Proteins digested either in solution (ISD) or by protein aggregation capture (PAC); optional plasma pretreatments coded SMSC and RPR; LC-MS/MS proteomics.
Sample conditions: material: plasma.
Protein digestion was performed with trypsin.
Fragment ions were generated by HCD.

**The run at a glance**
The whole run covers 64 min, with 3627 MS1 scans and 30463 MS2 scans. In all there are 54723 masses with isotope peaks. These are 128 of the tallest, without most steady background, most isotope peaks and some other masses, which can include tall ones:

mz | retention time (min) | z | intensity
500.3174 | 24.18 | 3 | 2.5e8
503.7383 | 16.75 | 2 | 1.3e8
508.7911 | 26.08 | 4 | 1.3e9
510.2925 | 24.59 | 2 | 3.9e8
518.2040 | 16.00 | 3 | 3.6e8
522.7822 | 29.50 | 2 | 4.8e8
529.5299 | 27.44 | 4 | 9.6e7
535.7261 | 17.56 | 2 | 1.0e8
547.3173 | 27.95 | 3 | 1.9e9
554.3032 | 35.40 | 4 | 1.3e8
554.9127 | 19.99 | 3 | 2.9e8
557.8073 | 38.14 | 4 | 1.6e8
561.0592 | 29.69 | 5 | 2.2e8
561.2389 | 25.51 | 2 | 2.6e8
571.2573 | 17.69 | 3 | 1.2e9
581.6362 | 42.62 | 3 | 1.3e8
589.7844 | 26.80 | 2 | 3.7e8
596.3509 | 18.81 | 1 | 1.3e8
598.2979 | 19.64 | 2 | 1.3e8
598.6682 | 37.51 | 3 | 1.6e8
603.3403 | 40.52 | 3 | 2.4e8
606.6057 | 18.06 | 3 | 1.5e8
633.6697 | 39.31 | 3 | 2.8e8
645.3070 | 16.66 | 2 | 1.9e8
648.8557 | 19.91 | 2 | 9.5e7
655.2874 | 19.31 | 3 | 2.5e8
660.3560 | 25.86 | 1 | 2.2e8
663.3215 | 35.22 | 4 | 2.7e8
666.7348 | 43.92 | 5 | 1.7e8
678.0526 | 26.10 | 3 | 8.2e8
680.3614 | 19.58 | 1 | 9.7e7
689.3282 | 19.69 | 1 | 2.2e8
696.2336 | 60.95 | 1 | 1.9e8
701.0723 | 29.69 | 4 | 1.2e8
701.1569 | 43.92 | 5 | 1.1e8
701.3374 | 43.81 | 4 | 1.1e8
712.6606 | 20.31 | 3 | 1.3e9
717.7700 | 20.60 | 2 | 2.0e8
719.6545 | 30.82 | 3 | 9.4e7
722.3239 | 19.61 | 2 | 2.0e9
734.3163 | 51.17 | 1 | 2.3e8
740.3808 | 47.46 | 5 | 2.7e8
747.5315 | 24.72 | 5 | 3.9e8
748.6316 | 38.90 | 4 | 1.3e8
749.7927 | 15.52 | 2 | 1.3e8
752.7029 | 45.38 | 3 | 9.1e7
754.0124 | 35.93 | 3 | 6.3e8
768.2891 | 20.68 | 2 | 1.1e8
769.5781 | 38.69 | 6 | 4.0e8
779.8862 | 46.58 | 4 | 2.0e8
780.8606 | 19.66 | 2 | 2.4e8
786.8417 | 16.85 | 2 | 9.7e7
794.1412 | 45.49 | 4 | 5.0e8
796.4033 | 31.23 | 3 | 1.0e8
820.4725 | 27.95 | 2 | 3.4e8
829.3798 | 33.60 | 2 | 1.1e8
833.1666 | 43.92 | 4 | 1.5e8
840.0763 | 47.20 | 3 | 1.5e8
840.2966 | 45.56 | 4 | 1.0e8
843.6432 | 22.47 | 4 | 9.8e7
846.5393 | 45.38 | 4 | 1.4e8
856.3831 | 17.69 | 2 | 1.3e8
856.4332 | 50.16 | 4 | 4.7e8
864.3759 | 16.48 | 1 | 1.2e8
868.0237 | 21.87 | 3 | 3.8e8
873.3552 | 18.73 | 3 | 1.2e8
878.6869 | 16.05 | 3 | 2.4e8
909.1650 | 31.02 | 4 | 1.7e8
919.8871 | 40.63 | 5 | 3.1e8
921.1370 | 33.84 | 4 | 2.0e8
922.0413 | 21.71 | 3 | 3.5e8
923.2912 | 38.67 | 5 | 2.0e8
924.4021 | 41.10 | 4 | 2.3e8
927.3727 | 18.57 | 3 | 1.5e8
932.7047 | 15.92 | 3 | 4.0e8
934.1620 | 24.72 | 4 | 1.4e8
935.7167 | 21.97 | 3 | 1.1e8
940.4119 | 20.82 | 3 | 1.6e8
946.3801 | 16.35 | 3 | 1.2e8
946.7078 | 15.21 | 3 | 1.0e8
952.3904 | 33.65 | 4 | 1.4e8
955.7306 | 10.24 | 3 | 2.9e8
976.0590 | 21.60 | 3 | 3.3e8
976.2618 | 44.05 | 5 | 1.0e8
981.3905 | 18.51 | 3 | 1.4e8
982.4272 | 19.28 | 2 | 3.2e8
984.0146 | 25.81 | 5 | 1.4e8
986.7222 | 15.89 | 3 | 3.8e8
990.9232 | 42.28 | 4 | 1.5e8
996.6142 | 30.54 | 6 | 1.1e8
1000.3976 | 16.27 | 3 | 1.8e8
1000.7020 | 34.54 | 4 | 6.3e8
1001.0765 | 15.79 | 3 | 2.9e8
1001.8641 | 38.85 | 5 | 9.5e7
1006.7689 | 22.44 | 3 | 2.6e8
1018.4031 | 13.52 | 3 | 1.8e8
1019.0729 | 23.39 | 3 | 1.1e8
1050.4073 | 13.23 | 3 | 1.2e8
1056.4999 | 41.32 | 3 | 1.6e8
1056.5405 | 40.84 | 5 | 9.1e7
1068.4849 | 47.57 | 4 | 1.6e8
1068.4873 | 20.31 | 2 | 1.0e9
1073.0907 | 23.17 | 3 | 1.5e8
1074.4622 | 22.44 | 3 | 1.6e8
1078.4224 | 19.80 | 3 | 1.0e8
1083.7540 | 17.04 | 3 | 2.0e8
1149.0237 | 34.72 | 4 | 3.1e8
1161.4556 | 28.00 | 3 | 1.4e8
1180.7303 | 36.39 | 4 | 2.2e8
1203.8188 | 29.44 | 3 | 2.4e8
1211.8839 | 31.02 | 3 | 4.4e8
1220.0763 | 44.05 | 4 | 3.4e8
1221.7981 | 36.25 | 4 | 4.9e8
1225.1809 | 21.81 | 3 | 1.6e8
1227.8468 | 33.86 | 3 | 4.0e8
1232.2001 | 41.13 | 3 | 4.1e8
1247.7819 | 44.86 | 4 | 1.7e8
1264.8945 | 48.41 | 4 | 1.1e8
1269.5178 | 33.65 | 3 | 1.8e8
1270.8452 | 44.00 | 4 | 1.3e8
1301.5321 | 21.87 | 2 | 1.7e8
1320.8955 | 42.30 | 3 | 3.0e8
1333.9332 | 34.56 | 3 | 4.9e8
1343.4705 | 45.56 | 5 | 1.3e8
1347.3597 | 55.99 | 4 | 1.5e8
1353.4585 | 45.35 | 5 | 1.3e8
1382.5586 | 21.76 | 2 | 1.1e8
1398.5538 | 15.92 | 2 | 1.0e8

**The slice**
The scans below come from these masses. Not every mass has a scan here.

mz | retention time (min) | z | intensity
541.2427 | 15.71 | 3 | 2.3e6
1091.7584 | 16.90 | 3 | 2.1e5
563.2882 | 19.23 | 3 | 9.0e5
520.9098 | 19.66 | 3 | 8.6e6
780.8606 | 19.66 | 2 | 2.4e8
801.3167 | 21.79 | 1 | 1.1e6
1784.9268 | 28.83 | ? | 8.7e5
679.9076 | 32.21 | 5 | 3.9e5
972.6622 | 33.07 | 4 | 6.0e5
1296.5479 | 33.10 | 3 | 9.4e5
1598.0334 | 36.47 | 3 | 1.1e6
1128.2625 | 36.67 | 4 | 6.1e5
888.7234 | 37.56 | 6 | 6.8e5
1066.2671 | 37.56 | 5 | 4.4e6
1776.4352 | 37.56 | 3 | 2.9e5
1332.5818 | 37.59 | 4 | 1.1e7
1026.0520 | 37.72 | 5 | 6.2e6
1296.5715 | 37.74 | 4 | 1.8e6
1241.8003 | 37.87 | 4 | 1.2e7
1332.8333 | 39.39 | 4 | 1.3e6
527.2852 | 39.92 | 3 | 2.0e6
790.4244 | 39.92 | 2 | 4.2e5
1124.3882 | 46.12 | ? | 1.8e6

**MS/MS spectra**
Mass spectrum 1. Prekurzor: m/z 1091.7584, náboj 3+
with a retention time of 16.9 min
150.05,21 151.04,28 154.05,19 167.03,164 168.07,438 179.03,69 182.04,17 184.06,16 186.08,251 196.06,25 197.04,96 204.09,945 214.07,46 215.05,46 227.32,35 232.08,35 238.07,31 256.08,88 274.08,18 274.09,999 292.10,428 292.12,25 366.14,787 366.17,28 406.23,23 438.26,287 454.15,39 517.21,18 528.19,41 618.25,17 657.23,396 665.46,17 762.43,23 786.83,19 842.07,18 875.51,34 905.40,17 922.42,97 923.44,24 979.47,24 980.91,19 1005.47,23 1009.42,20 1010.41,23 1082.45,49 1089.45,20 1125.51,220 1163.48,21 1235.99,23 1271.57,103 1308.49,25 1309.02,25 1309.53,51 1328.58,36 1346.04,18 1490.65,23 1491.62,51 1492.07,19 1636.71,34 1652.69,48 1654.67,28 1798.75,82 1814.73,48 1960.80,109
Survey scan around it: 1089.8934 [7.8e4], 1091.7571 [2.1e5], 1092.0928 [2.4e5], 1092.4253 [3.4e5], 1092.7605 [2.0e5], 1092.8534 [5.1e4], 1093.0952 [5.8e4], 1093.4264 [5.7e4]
Best candidate: C[Carbamidomethyl]EN[Glycan:HexNAc4Hex5Fuc1NeuAc2]LTTGK [0.90]
Fragment annotation:
y(4): 406.23
b(4): 517.21
b(5): 618.25
oxonium HexNAc-2H2O: 168.07
oxonium HexNAc-H2O: 186.08
oxonium HexNAc: 204.09
oxonium NeuAc-H2O: 274.09
oxonium NeuAc: 292.10
oxonium HexHexNAc: 366.14
oxonium Hex2HexNAc: 528.19
oxonium HexHexNAcNeuAc: 657.23
Y0: 922.42
Y1: 1125.51
Y1+Fuc: 1271.57
Y2: 1328.58
Y3: 1490.65
Y4: 1652.69
Y5: 1814.73

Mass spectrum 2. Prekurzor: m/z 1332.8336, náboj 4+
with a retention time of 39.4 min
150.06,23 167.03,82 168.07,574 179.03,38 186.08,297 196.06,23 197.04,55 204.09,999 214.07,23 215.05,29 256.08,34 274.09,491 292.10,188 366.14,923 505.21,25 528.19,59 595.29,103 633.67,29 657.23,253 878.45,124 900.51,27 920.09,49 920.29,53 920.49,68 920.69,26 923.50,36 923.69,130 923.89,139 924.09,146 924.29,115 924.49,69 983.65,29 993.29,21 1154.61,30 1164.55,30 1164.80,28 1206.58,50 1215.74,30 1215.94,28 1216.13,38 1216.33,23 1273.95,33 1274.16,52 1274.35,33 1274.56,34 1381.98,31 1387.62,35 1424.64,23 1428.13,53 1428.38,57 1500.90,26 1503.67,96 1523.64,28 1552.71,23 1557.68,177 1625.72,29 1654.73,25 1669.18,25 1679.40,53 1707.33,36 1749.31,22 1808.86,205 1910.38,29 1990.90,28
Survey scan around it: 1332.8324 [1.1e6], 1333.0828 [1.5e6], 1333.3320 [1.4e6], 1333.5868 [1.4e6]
Best candidate: no peptide assigned

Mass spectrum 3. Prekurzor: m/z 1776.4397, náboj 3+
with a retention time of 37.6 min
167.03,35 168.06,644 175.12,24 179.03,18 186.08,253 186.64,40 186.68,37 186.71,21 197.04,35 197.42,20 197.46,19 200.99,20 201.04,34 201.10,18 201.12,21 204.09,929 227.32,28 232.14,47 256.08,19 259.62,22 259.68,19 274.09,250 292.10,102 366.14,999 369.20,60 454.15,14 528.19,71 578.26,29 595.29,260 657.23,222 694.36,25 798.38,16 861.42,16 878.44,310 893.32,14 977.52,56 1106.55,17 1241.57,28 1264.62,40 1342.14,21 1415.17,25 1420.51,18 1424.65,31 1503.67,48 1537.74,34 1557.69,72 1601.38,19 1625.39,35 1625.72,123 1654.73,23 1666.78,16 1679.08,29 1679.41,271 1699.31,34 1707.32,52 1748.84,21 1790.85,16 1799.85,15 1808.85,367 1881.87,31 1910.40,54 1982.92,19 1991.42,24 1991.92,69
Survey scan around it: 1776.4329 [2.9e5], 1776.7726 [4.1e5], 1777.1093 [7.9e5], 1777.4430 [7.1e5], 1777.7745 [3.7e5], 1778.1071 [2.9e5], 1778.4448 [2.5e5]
Best candidate: SLGNVNFTVSAEALESQELC[Carbamidomethyl]GTEVPSVPEHGR carrying about 1914 Da of N-glycan of unsettled composition [0.90]
Fragment annotation:
y(1): 175.12
y(2): 232.14
y(3): 369.20
y(5): 595.29
y(6): 694.36
y(8): 878.44
y(9): 977.52
y(10): 1106.55
y(12): 1264.62
y(13): 1424.65
y(14): 1537.74
y(15): 1666.78
y(17): 1881.87
y(23)(2+): 1241.57
y(26)(2+): 1415.17
b(2): 201.12
y(5)-NH3: 578.26
y(8)-NH3: 861.42
oxonium HexNAc-2H2O: 168.06
oxonium HexNAc-H2O: 186.08
oxonium HexNAc: 204.09
oxonium NeuAc-H2O: 274.09
oxonium NeuAc: 292.10
oxonium HexHexNAc: 366.14
oxonium Hex2HexNAc: 528.19
oxonium HexHexNAcNeuAc: 657.23
Y0(2+): 1707.32
Y1(2+): 1808.85
Y2(2+): 1910.40
Y3(2+): 1991.42
Y3(2+)+i: 1991.92

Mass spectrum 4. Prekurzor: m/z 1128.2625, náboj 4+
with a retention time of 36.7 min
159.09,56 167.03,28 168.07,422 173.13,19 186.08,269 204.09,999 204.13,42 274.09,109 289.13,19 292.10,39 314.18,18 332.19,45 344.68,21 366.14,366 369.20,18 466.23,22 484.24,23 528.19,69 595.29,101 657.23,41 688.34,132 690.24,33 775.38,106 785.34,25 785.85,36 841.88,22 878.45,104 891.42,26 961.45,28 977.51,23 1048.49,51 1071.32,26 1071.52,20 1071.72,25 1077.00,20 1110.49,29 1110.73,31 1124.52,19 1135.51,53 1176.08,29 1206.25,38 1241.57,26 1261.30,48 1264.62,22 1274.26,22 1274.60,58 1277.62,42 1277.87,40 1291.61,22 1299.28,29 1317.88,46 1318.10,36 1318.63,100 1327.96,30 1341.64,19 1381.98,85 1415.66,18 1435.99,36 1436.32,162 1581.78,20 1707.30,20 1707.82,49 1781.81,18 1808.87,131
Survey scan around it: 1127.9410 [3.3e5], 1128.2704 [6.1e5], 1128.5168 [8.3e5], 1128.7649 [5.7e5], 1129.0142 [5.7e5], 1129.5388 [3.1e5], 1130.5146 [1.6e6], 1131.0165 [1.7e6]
Best candidate: SLGNVNFTVSAEALESQELC[Carbamidomethyl]GTEVPSVPEHGR with an N-glycan of about 1095 Da, composition not settled, taking the precursor as the M+1 isotope peak [0.90]
Fragment annotation:
y(3): 369.20
y(5): 595.29
y(8): 878.45
y(9): 977.51
y(12): 1264.62
y(21)(3+): 775.38
y(23)(2+): 1241.57
y(25)(2+): 1341.64
a(2): 173.13
oxonium HexNAc-2H2O: 168.07
oxonium HexNAc-H2O: 186.08
oxonium HexNAc: 204.09
oxonium HexHexNAc: 366.14
oxonium Hex2HexNAc: 528.19
Y1(3+): 1206.25
Y3(3+): 1327.96
Y4(3+): 1381.98
Y5(3+): 1435.99
Y0(2+): 1707.30
Y1(2+): 1808.87
Y5(3+)+i: 1436.32
Y0(2+)+i: 1707.82

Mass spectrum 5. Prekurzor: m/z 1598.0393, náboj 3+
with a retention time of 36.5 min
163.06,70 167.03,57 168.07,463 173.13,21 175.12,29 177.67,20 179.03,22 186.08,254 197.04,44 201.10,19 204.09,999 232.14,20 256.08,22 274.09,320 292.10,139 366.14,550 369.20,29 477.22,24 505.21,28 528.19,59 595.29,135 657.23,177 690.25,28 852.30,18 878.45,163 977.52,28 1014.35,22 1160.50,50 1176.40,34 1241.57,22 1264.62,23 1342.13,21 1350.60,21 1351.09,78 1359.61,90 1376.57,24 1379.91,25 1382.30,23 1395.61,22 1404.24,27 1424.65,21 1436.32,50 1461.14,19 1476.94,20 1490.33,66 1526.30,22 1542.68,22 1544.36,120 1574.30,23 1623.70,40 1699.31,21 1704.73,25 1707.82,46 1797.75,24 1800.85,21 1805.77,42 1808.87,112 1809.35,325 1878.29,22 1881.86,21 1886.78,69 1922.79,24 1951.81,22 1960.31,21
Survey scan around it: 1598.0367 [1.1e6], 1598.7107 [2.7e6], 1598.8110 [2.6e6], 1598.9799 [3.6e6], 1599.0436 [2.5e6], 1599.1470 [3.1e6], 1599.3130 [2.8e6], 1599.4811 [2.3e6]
Best candidate: no reliable match

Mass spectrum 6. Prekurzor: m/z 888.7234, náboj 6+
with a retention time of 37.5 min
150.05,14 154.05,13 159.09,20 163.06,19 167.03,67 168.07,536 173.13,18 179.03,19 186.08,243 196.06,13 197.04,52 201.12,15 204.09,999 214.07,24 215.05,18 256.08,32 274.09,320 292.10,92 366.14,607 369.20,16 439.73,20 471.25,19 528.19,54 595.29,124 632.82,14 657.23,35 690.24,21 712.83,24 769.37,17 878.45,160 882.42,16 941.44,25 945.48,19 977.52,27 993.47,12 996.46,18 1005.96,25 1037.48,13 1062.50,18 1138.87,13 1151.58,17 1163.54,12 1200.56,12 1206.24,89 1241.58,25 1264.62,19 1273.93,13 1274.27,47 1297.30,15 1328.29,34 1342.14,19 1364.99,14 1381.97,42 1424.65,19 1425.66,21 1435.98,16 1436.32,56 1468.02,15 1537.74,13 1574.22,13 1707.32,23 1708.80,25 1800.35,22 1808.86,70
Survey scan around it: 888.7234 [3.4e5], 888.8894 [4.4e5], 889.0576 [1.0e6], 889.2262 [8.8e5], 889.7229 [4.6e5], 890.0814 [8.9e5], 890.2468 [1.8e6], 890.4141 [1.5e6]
Best candidate: SLGNVNFTVSAEALESQELC[Carbamidomethyl]GTEVPSVPEHGR carrying about 1914 Da of N-glycan of unsettled composition [0.90]
Fragment annotation:
y(3): 369.20
y(5): 595.29
y(8): 878.45
y(8)(2+): 439.73
y(9): 977.52
y(12): 1264.62
y(12)(2+): 632.82
y(13): 1424.65
y(13)(2+): 712.83
y(14): 1537.74
y(14)(2+): 769.37
y(17)(2+): 941.44
y(18)(2+): 1005.96
y(19)(2+): 1062.50
y(23)(2+): 1241.58
b(2): 201.12
b(5): 471.25
a(2): 173.13
oxonium HexNAc-2H2O: 168.07
oxonium HexNAc-H2O: 186.08
oxonium HexNAc: 204.09
oxonium NeuAc-H2O: 274.09
oxonium NeuAc: 292.10
oxonium HexHexNAc: 366.14
oxonium Hex2HexNAc: 528.19
oxonium HexHexNAcNeuAc: 657.23
Y1(3+): 1206.24
Y2(3+): 1273.93
Y4(3+): 1381.97
Y5(3+): 1435.98
Y0(2+): 1707.32
Y1(2+): 1808.86
Y2(3+)+i: 1274.27
y(13)+i: 1425.66
Y5(3+)+i: 1436.32

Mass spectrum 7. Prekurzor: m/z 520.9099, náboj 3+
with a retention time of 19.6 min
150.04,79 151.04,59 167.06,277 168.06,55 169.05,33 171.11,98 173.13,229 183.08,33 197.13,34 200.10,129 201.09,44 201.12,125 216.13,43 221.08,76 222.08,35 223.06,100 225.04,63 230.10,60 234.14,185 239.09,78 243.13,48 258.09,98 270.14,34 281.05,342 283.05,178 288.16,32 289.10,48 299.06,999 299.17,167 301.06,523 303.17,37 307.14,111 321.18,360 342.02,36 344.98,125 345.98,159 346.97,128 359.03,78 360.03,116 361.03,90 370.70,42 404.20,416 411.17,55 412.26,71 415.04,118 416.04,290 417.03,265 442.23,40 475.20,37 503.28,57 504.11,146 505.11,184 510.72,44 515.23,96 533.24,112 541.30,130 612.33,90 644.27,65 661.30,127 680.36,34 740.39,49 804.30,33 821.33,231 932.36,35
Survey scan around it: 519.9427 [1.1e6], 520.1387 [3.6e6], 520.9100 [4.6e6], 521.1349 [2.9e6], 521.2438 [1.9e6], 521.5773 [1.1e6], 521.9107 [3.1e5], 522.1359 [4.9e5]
Best candidate: VAQLEAQC[Carbamidomethyl]QEPC[Carbamidomethyl]K [0.99]
Fragment annotation:
y(2): 307.14
y(3): 404.20
y(4): 533.24
y(5): 661.30
y(6): 821.33
y(6)(2+): 411.17
y(7)(2+): 475.20
y(8)(2+): 510.72
b(2): 171.11
b(3): 299.17
b(4): 412.26
b(5): 541.30
b(6): 612.33
b(7): 740.39
y(5)-NH3: 644.27
y(6)-NH3: 804.30
y(7)-NH3: 932.36
p-NH3(3+): 515.23
internal AQLE: 442.23

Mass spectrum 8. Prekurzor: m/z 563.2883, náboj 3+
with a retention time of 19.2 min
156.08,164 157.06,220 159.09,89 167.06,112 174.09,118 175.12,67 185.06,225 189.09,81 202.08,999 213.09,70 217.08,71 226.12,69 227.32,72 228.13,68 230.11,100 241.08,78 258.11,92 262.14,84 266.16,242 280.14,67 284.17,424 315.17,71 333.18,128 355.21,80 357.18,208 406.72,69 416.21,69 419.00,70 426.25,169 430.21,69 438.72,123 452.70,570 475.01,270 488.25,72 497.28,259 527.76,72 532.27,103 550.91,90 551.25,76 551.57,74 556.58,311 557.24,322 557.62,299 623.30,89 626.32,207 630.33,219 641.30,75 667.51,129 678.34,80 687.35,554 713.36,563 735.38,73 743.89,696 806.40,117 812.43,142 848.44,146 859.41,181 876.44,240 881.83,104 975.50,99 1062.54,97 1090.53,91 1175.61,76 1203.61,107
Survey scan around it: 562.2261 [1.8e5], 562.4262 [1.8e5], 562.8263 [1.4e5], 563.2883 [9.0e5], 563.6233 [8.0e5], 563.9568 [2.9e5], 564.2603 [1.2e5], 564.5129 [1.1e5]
Best candidate: SNLNGRYAVSEAAAHK [0.99]
Fragment annotation:
y(2): 284.17
y(3): 355.21
y(4): 426.25
y(5): 497.28
y(6): 626.32
y(7): 713.36
y(7)(2+): 357.18
y(8): 812.43
y(8)(2+): 406.72
y(12)(2+): 630.33
y(13)(2+): 687.35
y(14)(2+): 743.89
b(2): 202.08
b(3): 315.17
b(8): 876.44
b(8)(2+): 438.72
b(9): 975.50
b(9)(2+): 488.25
b(10): 1062.54
y(2)-H2O: 266.16
y(13)-H2O(2+): 678.34
y(14)-NH3(2+): 735.38
b(2)-NH3: 185.06
b(8)-NH3: 859.41
b(8)-NH3(2+): 430.21
b(12)-NH3(2+): 623.30
a(2): 174.09
a(8): 848.44
p-NH3(3+): 557.62
internal SE-CO: 189.09
internal SE: 217.08
internal NL: 228.13
internal AAH: 280.14

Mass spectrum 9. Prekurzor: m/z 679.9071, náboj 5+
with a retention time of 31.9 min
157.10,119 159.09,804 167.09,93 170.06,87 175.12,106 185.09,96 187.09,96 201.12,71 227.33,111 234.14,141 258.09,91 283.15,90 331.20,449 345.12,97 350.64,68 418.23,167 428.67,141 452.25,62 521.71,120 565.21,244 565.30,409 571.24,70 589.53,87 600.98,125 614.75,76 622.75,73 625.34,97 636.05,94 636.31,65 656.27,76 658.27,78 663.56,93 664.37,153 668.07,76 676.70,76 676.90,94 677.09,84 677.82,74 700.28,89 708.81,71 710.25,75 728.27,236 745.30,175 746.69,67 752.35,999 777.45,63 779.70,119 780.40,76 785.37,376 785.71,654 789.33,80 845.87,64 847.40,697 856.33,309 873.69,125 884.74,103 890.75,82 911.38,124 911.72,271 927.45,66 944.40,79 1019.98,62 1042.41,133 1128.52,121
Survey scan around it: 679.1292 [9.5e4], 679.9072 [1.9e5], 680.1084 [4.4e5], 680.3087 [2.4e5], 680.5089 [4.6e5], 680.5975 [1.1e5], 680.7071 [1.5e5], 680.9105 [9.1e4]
Best candidate: SPC[Carbamidomethyl]YGYQWVSEEHEEAH[Carbamidomethyl]HTAYLVFSPSK [0.20]; SPC[Carbamidomethyl]YGYQWVSEEH[Carbamidomethyl]EEAHHTAYLVFSPSK [0.20]; SPC[Carbamidomethyl]YGYQWVSEEHEEAHH[Carbamidomethyl]TAYLVFSPSK [0.10]; SPC[Carbamidomethyl]YGYQWVSEEHEE[Carbamidomethyl]AHHTAYLVFSPSK [0.05]
Fragment annotation, taking the likeliest candidate:
y(2): 234.14
y(3): 331.20
y(4): 418.23
y(5): 565.30
y(5)(2+): 283.15
y(6): 664.37
y(7): 777.45
y(11)(2+): 625.34
y(17)(2+): 1019.98
y(19)(3+): 752.35
y(20)(3+): 785.37
y(21)(3+): 847.40
b(2): 185.09
b(3): 345.12
b(5): 565.21
b(6): 728.27
b(7): 856.33
b(8): 1042.41
b(21)(3+): 873.69
b(22)(3+): 911.38
b(23)(3+): 944.40
b(6)-H2O: 710.25
a(2): 157.10
a(6): 700.28
internal PC[Carbamidomethyl]: 258.09
imm W: 159.09
y(20)(3+)+i: 785.71
b(22)(3+)+i: 911.72

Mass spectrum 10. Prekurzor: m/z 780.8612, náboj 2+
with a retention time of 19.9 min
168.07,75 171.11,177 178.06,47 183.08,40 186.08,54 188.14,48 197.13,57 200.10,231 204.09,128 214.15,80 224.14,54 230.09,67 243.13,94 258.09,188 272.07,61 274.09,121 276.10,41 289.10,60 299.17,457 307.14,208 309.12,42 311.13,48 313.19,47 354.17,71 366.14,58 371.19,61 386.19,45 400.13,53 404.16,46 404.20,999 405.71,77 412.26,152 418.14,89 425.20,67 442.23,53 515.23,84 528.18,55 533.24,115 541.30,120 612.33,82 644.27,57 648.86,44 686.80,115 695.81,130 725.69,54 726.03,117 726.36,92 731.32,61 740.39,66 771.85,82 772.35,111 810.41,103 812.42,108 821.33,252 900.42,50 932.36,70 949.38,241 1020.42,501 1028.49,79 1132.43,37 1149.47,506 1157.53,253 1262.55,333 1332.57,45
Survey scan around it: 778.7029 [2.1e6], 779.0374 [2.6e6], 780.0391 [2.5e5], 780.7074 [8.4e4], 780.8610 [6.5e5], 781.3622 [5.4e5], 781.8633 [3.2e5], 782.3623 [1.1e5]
The same neutral mass as scan 7, at another charge and at about the same time. Shared peaks include that scan's b(4), b(5), b(6), b(7), y(2), y(3), y(4) and y(6).
Best candidate: VAQLEAQC[Carbamidomethyl]QEPC[Carbamidomethyl]K [0.99]
Fragment annotation:
y(2): 307.14
y(3): 404.20
y(4): 533.24
y(6): 821.33
y(7): 949.38
y(8): 1020.42
y(9): 1149.47
y(10): 1262.55
y(11)(2+): 695.81
y(12)(2+): 731.32
b(2): 171.11
b(3): 299.17
b(4): 412.26
b(5): 541.30
b(6): 612.33
b(7): 740.39
b(8): 900.42
b(9): 1028.49
b(10): 1157.53
y(3)-H2O: 386.19
y(4)-H2O: 515.23
y(5)-NH3: 644.27
y(7)-NH3: 932.36
y(9)-NH3: 1132.43
y(11)-H2O(2+): 686.80
p-H2O(2+): 771.85
p-NH3(2+): 772.35
internal AQ: 200.10
internal PC[Carbamidomethyl]-CO: 230.09
internal LE: 243.13
internal PC[Carbamidomethyl]: 258.09
internal QC[Carbamidomethyl]: 289.10
internal AQL: 313.19
internal QLE: 371.19
internal C[Carbamidomethyl]QE-H2O: 400.13
internal C[Carbamidomethyl]QE: 418.14
internal AQLE: 442.23

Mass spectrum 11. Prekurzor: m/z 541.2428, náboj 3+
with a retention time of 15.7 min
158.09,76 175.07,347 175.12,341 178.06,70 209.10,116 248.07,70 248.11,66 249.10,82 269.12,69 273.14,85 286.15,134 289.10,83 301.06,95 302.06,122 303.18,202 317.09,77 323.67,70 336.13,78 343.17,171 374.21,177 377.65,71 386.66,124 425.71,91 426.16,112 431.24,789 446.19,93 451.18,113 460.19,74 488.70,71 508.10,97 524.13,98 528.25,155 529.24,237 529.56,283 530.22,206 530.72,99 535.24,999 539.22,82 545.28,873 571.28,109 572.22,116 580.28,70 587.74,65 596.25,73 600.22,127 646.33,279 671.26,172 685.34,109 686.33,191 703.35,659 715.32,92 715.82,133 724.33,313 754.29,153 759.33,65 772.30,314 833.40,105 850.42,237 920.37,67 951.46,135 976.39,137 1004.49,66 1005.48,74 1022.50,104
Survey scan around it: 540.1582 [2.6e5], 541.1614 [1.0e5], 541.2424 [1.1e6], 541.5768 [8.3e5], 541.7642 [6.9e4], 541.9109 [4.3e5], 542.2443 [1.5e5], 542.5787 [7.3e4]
Best candidate: SSC[Carbamidomethyl]QHATFGTNGAQR [0.99]
Fragment annotation:
y(1): 175.12
y(2): 303.18
y(3): 374.21
y(4): 431.24
y(5): 545.28
y(5)(2+): 273.14
y(6): 646.33
y(6)(2+): 323.67
y(7): 703.35
y(8): 850.42
y(8)(2+): 425.71
y(9): 951.46
y(10): 1022.50
y(11)(2+): 580.28
y(13)(2+): 724.33
b(2): 175.07
b(5): 600.22
b(6): 671.26
b(6)(2+): 336.13
b(7): 772.30
b(7)(2+): 386.66
b(8)(2+): 460.19
b(9): 976.39
b(9)(2+): 488.70
b(10)(2+): 539.22
b(11)(2+): 596.25
y(1)-NH3: 158.09
y(2)-NH3: 286.15
y(5)-NH3: 528.25
y(7)-H2O: 685.34
y(7)-NH3: 686.33
y(7)-H2O(2+): 343.17
y(10)-H2O: 1004.49
y(10)-NH3: 1005.48
y(11)-H2O(2+): 571.28
y(13)-H2O(2+): 715.32
y(13)-NH3(2+): 715.82
y(14)-NH3(2+): 759.33
b(3)-H2O: 317.09
b(7)-H2O: 754.29
b(7)-H2O(2+): 377.65
b(8)-H2O(2+): 451.18
b(11)-NH3(2+): 587.74
a(5): 572.22
p-H2O(3+): 535.24
internal HA: 209.10
internal SC[Carbamidomethyl]: 248.07
internal C[Carbamidomethyl]Q: 289.10
internal C[Carbamidomethyl]QH: 426.16

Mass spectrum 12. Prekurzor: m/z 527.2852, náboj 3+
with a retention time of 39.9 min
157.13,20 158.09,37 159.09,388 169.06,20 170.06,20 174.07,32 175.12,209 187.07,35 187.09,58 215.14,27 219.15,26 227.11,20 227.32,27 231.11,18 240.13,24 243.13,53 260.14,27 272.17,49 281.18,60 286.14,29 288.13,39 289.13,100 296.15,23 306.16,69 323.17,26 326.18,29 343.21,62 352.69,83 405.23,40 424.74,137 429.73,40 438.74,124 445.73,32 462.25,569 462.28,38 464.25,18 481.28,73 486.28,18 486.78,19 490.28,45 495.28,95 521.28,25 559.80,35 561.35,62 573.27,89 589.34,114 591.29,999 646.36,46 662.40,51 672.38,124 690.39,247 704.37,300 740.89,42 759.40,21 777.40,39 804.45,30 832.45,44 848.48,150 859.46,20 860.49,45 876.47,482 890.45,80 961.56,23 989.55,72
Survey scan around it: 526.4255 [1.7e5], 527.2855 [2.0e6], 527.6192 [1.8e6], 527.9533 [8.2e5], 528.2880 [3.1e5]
Best candidate: VSRFVTWIEGVMR [0.99]
Fragment annotation:
y(1): 175.12
y(2): 306.16
y(3): 405.23
y(4): 462.25
y(5): 591.29
y(5)(2+): 296.15
y(6): 704.37
y(6)(2+): 352.69
y(7): 890.45
y(7)(2+): 445.73
y(12)(2+): 740.89
b(3): 343.21
b(4): 490.28
b(5): 589.34
b(6): 690.39
b(7): 876.47
b(7)(2+): 438.74
b(8): 989.55
b(8)(2+): 495.28
b(9)(2+): 559.80
y(1)-NH3: 158.09
y(2)-NH3: 289.13
y(5)-H2O: 573.27
b(3)-NH3: 326.18
b(6)-H2O: 672.38
b(7)-H2O(2+): 429.73
b(8)-H2O(2+): 486.28
a(4): 462.28
a(5): 561.35
a(6): 662.40
a(7): 848.48
a(8): 961.56
p-H2O(3+): 521.28
internal EG-H2O: 169.06
internal EG: 187.07
internal IE-CO: 215.14
internal VM: 231.11
internal IE: 243.13
internal TW-CO: 260.14
internal EGV: 286.14
internal TW: 288.13
imm W: 159.09
b(8)-H2O(2+)+i: 486.78

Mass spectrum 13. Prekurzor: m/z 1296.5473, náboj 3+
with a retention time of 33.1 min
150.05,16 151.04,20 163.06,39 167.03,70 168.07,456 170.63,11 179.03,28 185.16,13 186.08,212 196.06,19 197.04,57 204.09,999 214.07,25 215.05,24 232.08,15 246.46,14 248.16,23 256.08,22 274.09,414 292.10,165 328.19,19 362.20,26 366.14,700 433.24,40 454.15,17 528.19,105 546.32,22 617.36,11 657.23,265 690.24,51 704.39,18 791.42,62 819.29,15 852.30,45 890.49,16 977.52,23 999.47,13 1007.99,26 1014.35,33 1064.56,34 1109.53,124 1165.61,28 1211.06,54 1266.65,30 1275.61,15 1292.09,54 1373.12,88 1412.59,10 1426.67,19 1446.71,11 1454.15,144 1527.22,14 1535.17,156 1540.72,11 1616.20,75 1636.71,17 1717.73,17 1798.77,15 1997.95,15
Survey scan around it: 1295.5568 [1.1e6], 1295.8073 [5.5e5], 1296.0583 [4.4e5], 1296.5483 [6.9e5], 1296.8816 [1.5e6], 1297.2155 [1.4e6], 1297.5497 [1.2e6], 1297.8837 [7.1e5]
Best candidate: VIDFN[Glycan:HexNAc3Hex6NeuAc1]C[Carbamidomethyl]TTSSVSSALANTK [0.90]
Fragment annotation:
y(2): 248.16
y(3): 362.20
y(4): 433.24
y(5): 546.32
y(6): 617.36
y(7): 704.39
y(8): 791.42
y(9): 890.49
y(10): 977.52
y(11): 1064.56
y(12): 1165.61
y(13): 1266.65
y(14): 1426.67
y(15): 1540.72
b(3): 328.19
a(2): 185.16
oxonium HexNAc-2H2O: 168.07
oxonium HexNAc-H2O: 186.08
oxonium HexNAc: 204.09
oxonium NeuAc-H2O: 274.09
oxonium NeuAc: 292.10
oxonium HexHexNAc: 366.14
oxonium Hex2HexNAc: 528.19
oxonium HexHexNAcNeuAc: 657.23
Y0(2+): 1007.99
Y1(2+): 1109.53
Y2(2+): 1211.06
Y3(2+): 1292.09
Y4(2+): 1373.12
Y5(2+): 1454.15

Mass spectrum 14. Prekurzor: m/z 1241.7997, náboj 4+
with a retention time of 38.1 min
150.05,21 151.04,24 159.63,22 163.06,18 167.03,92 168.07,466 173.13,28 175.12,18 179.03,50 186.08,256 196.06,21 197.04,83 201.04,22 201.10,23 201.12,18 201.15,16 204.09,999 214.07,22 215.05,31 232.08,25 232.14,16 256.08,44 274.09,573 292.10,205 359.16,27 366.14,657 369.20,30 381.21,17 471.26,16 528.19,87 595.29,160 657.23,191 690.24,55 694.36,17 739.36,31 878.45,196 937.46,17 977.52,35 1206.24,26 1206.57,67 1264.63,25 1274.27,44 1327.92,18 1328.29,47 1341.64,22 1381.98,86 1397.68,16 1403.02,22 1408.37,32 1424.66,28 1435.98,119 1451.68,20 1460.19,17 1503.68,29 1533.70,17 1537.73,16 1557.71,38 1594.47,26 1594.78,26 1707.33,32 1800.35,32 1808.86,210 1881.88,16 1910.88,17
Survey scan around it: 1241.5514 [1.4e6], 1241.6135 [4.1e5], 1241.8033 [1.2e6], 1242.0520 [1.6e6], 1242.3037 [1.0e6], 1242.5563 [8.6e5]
Best candidate: SLGNVNFTVSAEALESQELC[Carbamidomethyl]GTEVPSVPEHGR with an N-glycan of about 1550 Da, composition not settled, taking the precursor as the M+1 isotope peak [0.90]
Fragment annotation:
y(1): 175.12
y(2): 232.14
y(3): 369.20
y(5): 595.29
y(6): 694.36
y(8): 878.45
y(9): 977.52
y(12): 1264.63
y(13): 1424.66
y(14): 1537.73
y(17): 1881.88
y(25)(2+): 1341.64
b(2): 201.12
b(5): 471.26
a(2): 173.13
oxonium HexNAc-2H2O: 168.07
oxonium HexNAc-H2O: 186.08
oxonium HexNAc: 204.09
oxonium HexHexNAc: 366.14
oxonium Hex2HexNAc: 528.19
Y1(3+): 1206.24
Y4(3+): 1381.98
Y5(3+): 1435.98
Y0(2+): 1707.33
Y1(2+): 1808.86
internal SAEA: 359.16
internal PSVP: 381.21
Y1(3+)+i: 1206.57

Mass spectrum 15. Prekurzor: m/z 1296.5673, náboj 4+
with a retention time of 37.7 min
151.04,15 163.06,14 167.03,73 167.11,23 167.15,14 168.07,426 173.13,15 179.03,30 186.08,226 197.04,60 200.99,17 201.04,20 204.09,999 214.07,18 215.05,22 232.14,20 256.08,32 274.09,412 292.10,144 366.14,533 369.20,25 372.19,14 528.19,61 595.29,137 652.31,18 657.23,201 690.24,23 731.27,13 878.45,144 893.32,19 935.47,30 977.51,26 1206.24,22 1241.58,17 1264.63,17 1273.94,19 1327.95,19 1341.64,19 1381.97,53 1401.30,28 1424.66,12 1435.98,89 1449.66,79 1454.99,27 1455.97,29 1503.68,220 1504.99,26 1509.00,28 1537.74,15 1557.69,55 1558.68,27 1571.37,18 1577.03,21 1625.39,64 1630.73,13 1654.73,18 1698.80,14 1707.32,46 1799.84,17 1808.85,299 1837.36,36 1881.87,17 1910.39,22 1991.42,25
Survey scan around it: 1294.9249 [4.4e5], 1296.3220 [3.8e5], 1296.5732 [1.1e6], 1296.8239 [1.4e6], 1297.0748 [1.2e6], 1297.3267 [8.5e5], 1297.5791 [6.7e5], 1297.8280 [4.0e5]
Best candidate: SLGNVNFTVSAEALESQELC[Carbamidomethyl]GTEVPSVPEHGR, glycosylated (about 1769 Da of glycan, composition uncertain), taking the precursor as the M+1 isotope peak [0.90]
Fragment annotation:
y(2): 232.14
y(3): 369.20
y(5): 595.29
y(8): 878.45
y(9): 977.51
y(12): 1264.63
y(13): 1424.66
y(14): 1537.74
y(17): 1881.87
y(23)(2+): 1241.58
y(25)(2+): 1341.64
b(4): 372.19
a(2): 173.13
oxonium HexNAc-2H2O: 168.07
oxonium HexNAc-H2O: 186.08
oxonium HexNAc: 204.09
oxonium HexHexNAc: 366.14
oxonium Hex2HexNAc: 528.19
Y1(3+): 1206.24
Y2(3+): 1273.94
Y3(3+): 1327.95
Y4(3+): 1381.97
Y5(3+): 1435.98
Y0(2+): 1707.32
Y1(2+): 1808.85
Y2(2+): 1910.39
Y3(2+): 1991.42

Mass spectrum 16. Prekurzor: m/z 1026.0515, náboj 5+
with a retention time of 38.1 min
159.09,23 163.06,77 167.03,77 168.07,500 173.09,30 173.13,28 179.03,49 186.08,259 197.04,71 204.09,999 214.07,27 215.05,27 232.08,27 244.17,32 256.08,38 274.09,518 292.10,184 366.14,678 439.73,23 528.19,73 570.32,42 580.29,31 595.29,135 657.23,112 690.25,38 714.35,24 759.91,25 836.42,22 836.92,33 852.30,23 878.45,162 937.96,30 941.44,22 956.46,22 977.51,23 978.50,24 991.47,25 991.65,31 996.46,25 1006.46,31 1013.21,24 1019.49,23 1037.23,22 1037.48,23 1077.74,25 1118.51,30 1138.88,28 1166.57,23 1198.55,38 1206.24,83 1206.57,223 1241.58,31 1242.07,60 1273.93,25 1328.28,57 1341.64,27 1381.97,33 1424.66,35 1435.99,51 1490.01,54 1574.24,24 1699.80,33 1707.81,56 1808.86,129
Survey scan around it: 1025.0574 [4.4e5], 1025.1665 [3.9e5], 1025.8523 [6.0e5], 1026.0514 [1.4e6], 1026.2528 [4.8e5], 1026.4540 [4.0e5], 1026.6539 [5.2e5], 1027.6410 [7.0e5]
Best candidate: SLGNVNFTVSAEALESQELC[Carbamidomethyl]GTEVPSVPEHGR carrying about 1712 Da of N-glycan of unsettled composition, taking the precursor as the M+1 isotope peak [0.90]
Fragment annotation:
y(5): 595.29
y(8): 878.45
y(8)(2+): 439.73
y(9): 977.51
y(13): 1424.66
y(17)(2+): 941.44
y(23)(2+): 1241.58
y(25)(2+): 1341.64
b(7)-H2O: 714.35
a(2): 173.13
oxonium HexNAc-2H2O: 168.07
oxonium HexNAc-H2O: 186.08
oxonium HexNAc: 204.09
oxonium HexHexNAc: 366.14
oxonium Hex2HexNAc: 528.19
Y1(3+): 1206.24
Y2(3+): 1273.93
Y4(3+): 1381.97
Y5(3+): 1435.99
Y1(2+): 1808.86
Y1(3+)+i: 1206.57
y(23)(2+)+i: 1242.07

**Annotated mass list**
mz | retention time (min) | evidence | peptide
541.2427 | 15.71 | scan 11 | SSC[Carbamidomethyl]QHATFGTNGAQR
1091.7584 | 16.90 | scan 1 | C[Carbamidomethyl]EN[Glycan:HexNAc4Hex5Fuc1NeuAc2]LTTGK
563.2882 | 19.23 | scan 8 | SNLNGRYAVSEAAAHK
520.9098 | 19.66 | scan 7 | VAQLEAQC[Carbamidomethyl]QEPC[Carbamidomethyl]K
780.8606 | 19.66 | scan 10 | VAQLEAQC[Carbamidomethyl]QEPC[Carbamidomethyl]K
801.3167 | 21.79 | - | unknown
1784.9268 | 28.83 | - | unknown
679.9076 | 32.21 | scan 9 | SPC[Carbamidomethyl]YGYQWVSEEHEEAH[Carbamidomethyl]HTAYLVFSPSK (only a guess)
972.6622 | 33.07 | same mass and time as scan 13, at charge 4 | VIDFN[Glycan:HexNAc3Hex6NeuAc1]C[Carbamidomethyl]TTSSVSSALANTK
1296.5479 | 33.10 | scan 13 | VIDFN[Glycan:HexNAc3Hex6NeuAc1]C[Carbamidomethyl]TTSSVSSALANTK
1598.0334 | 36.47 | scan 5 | unknown
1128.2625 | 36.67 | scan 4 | SLGNVNFTVSAEALESQELC[Carbamidomethyl]GTEVPSVPEHGR with an N-glycan of about 1095 Da, composition not settled, taking the precursor as the M+1 isotope peak
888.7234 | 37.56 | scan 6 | SLGNVNFTVSAEALESQELC[Carbamidomethyl]GTEVPSVPEHGR, glycosylated (about 1914 Da of glycan, composition uncertain)
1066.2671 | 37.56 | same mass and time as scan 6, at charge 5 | SLGNVNFTVSAEALESQELC[Carbamidomethyl]GTEVPSVPEHGR carrying about 1914 Da of N-glycan of unsettled composition
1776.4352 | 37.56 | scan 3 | SLGNVNFTVSAEALESQELC[Carbamidomethyl]GTEVPSVPEHGR plus an N-glycan near 1914 Da; its composition is open
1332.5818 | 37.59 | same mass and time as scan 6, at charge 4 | SLGNVNFTVSAEALESQELC[Carbamidomethyl]GTEVPSVPEHGR, glycosylated (about 1914 Da of glycan, composition uncertain)
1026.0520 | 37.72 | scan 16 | SLGNVNFTVSAEALESQELC[Carbamidomethyl]GTEVPSVPEHGR with an N-glycan of about 1712 Da, composition not settled, taking the precursor as the M+1 isotope peak
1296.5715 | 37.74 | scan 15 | SLGNVNFTVSAEALESQELC[Carbamidomethyl]GTEVPSVPEHGR, glycosylated (about 1769 Da of glycan, composition uncertain), taking the precursor as the M+1 isotope peak
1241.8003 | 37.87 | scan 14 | SLGNVNFTVSAEALESQELC[Carbamidomethyl]GTEVPSVPEHGR with an N-glycan of about 1550 Da, composition not settled, taking the precursor as the M+1 isotope peak
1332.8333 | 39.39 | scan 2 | unknown
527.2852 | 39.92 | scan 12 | VSRFVTWIEGVMR
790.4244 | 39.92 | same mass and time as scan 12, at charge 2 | VSRFVTWIEGVMR
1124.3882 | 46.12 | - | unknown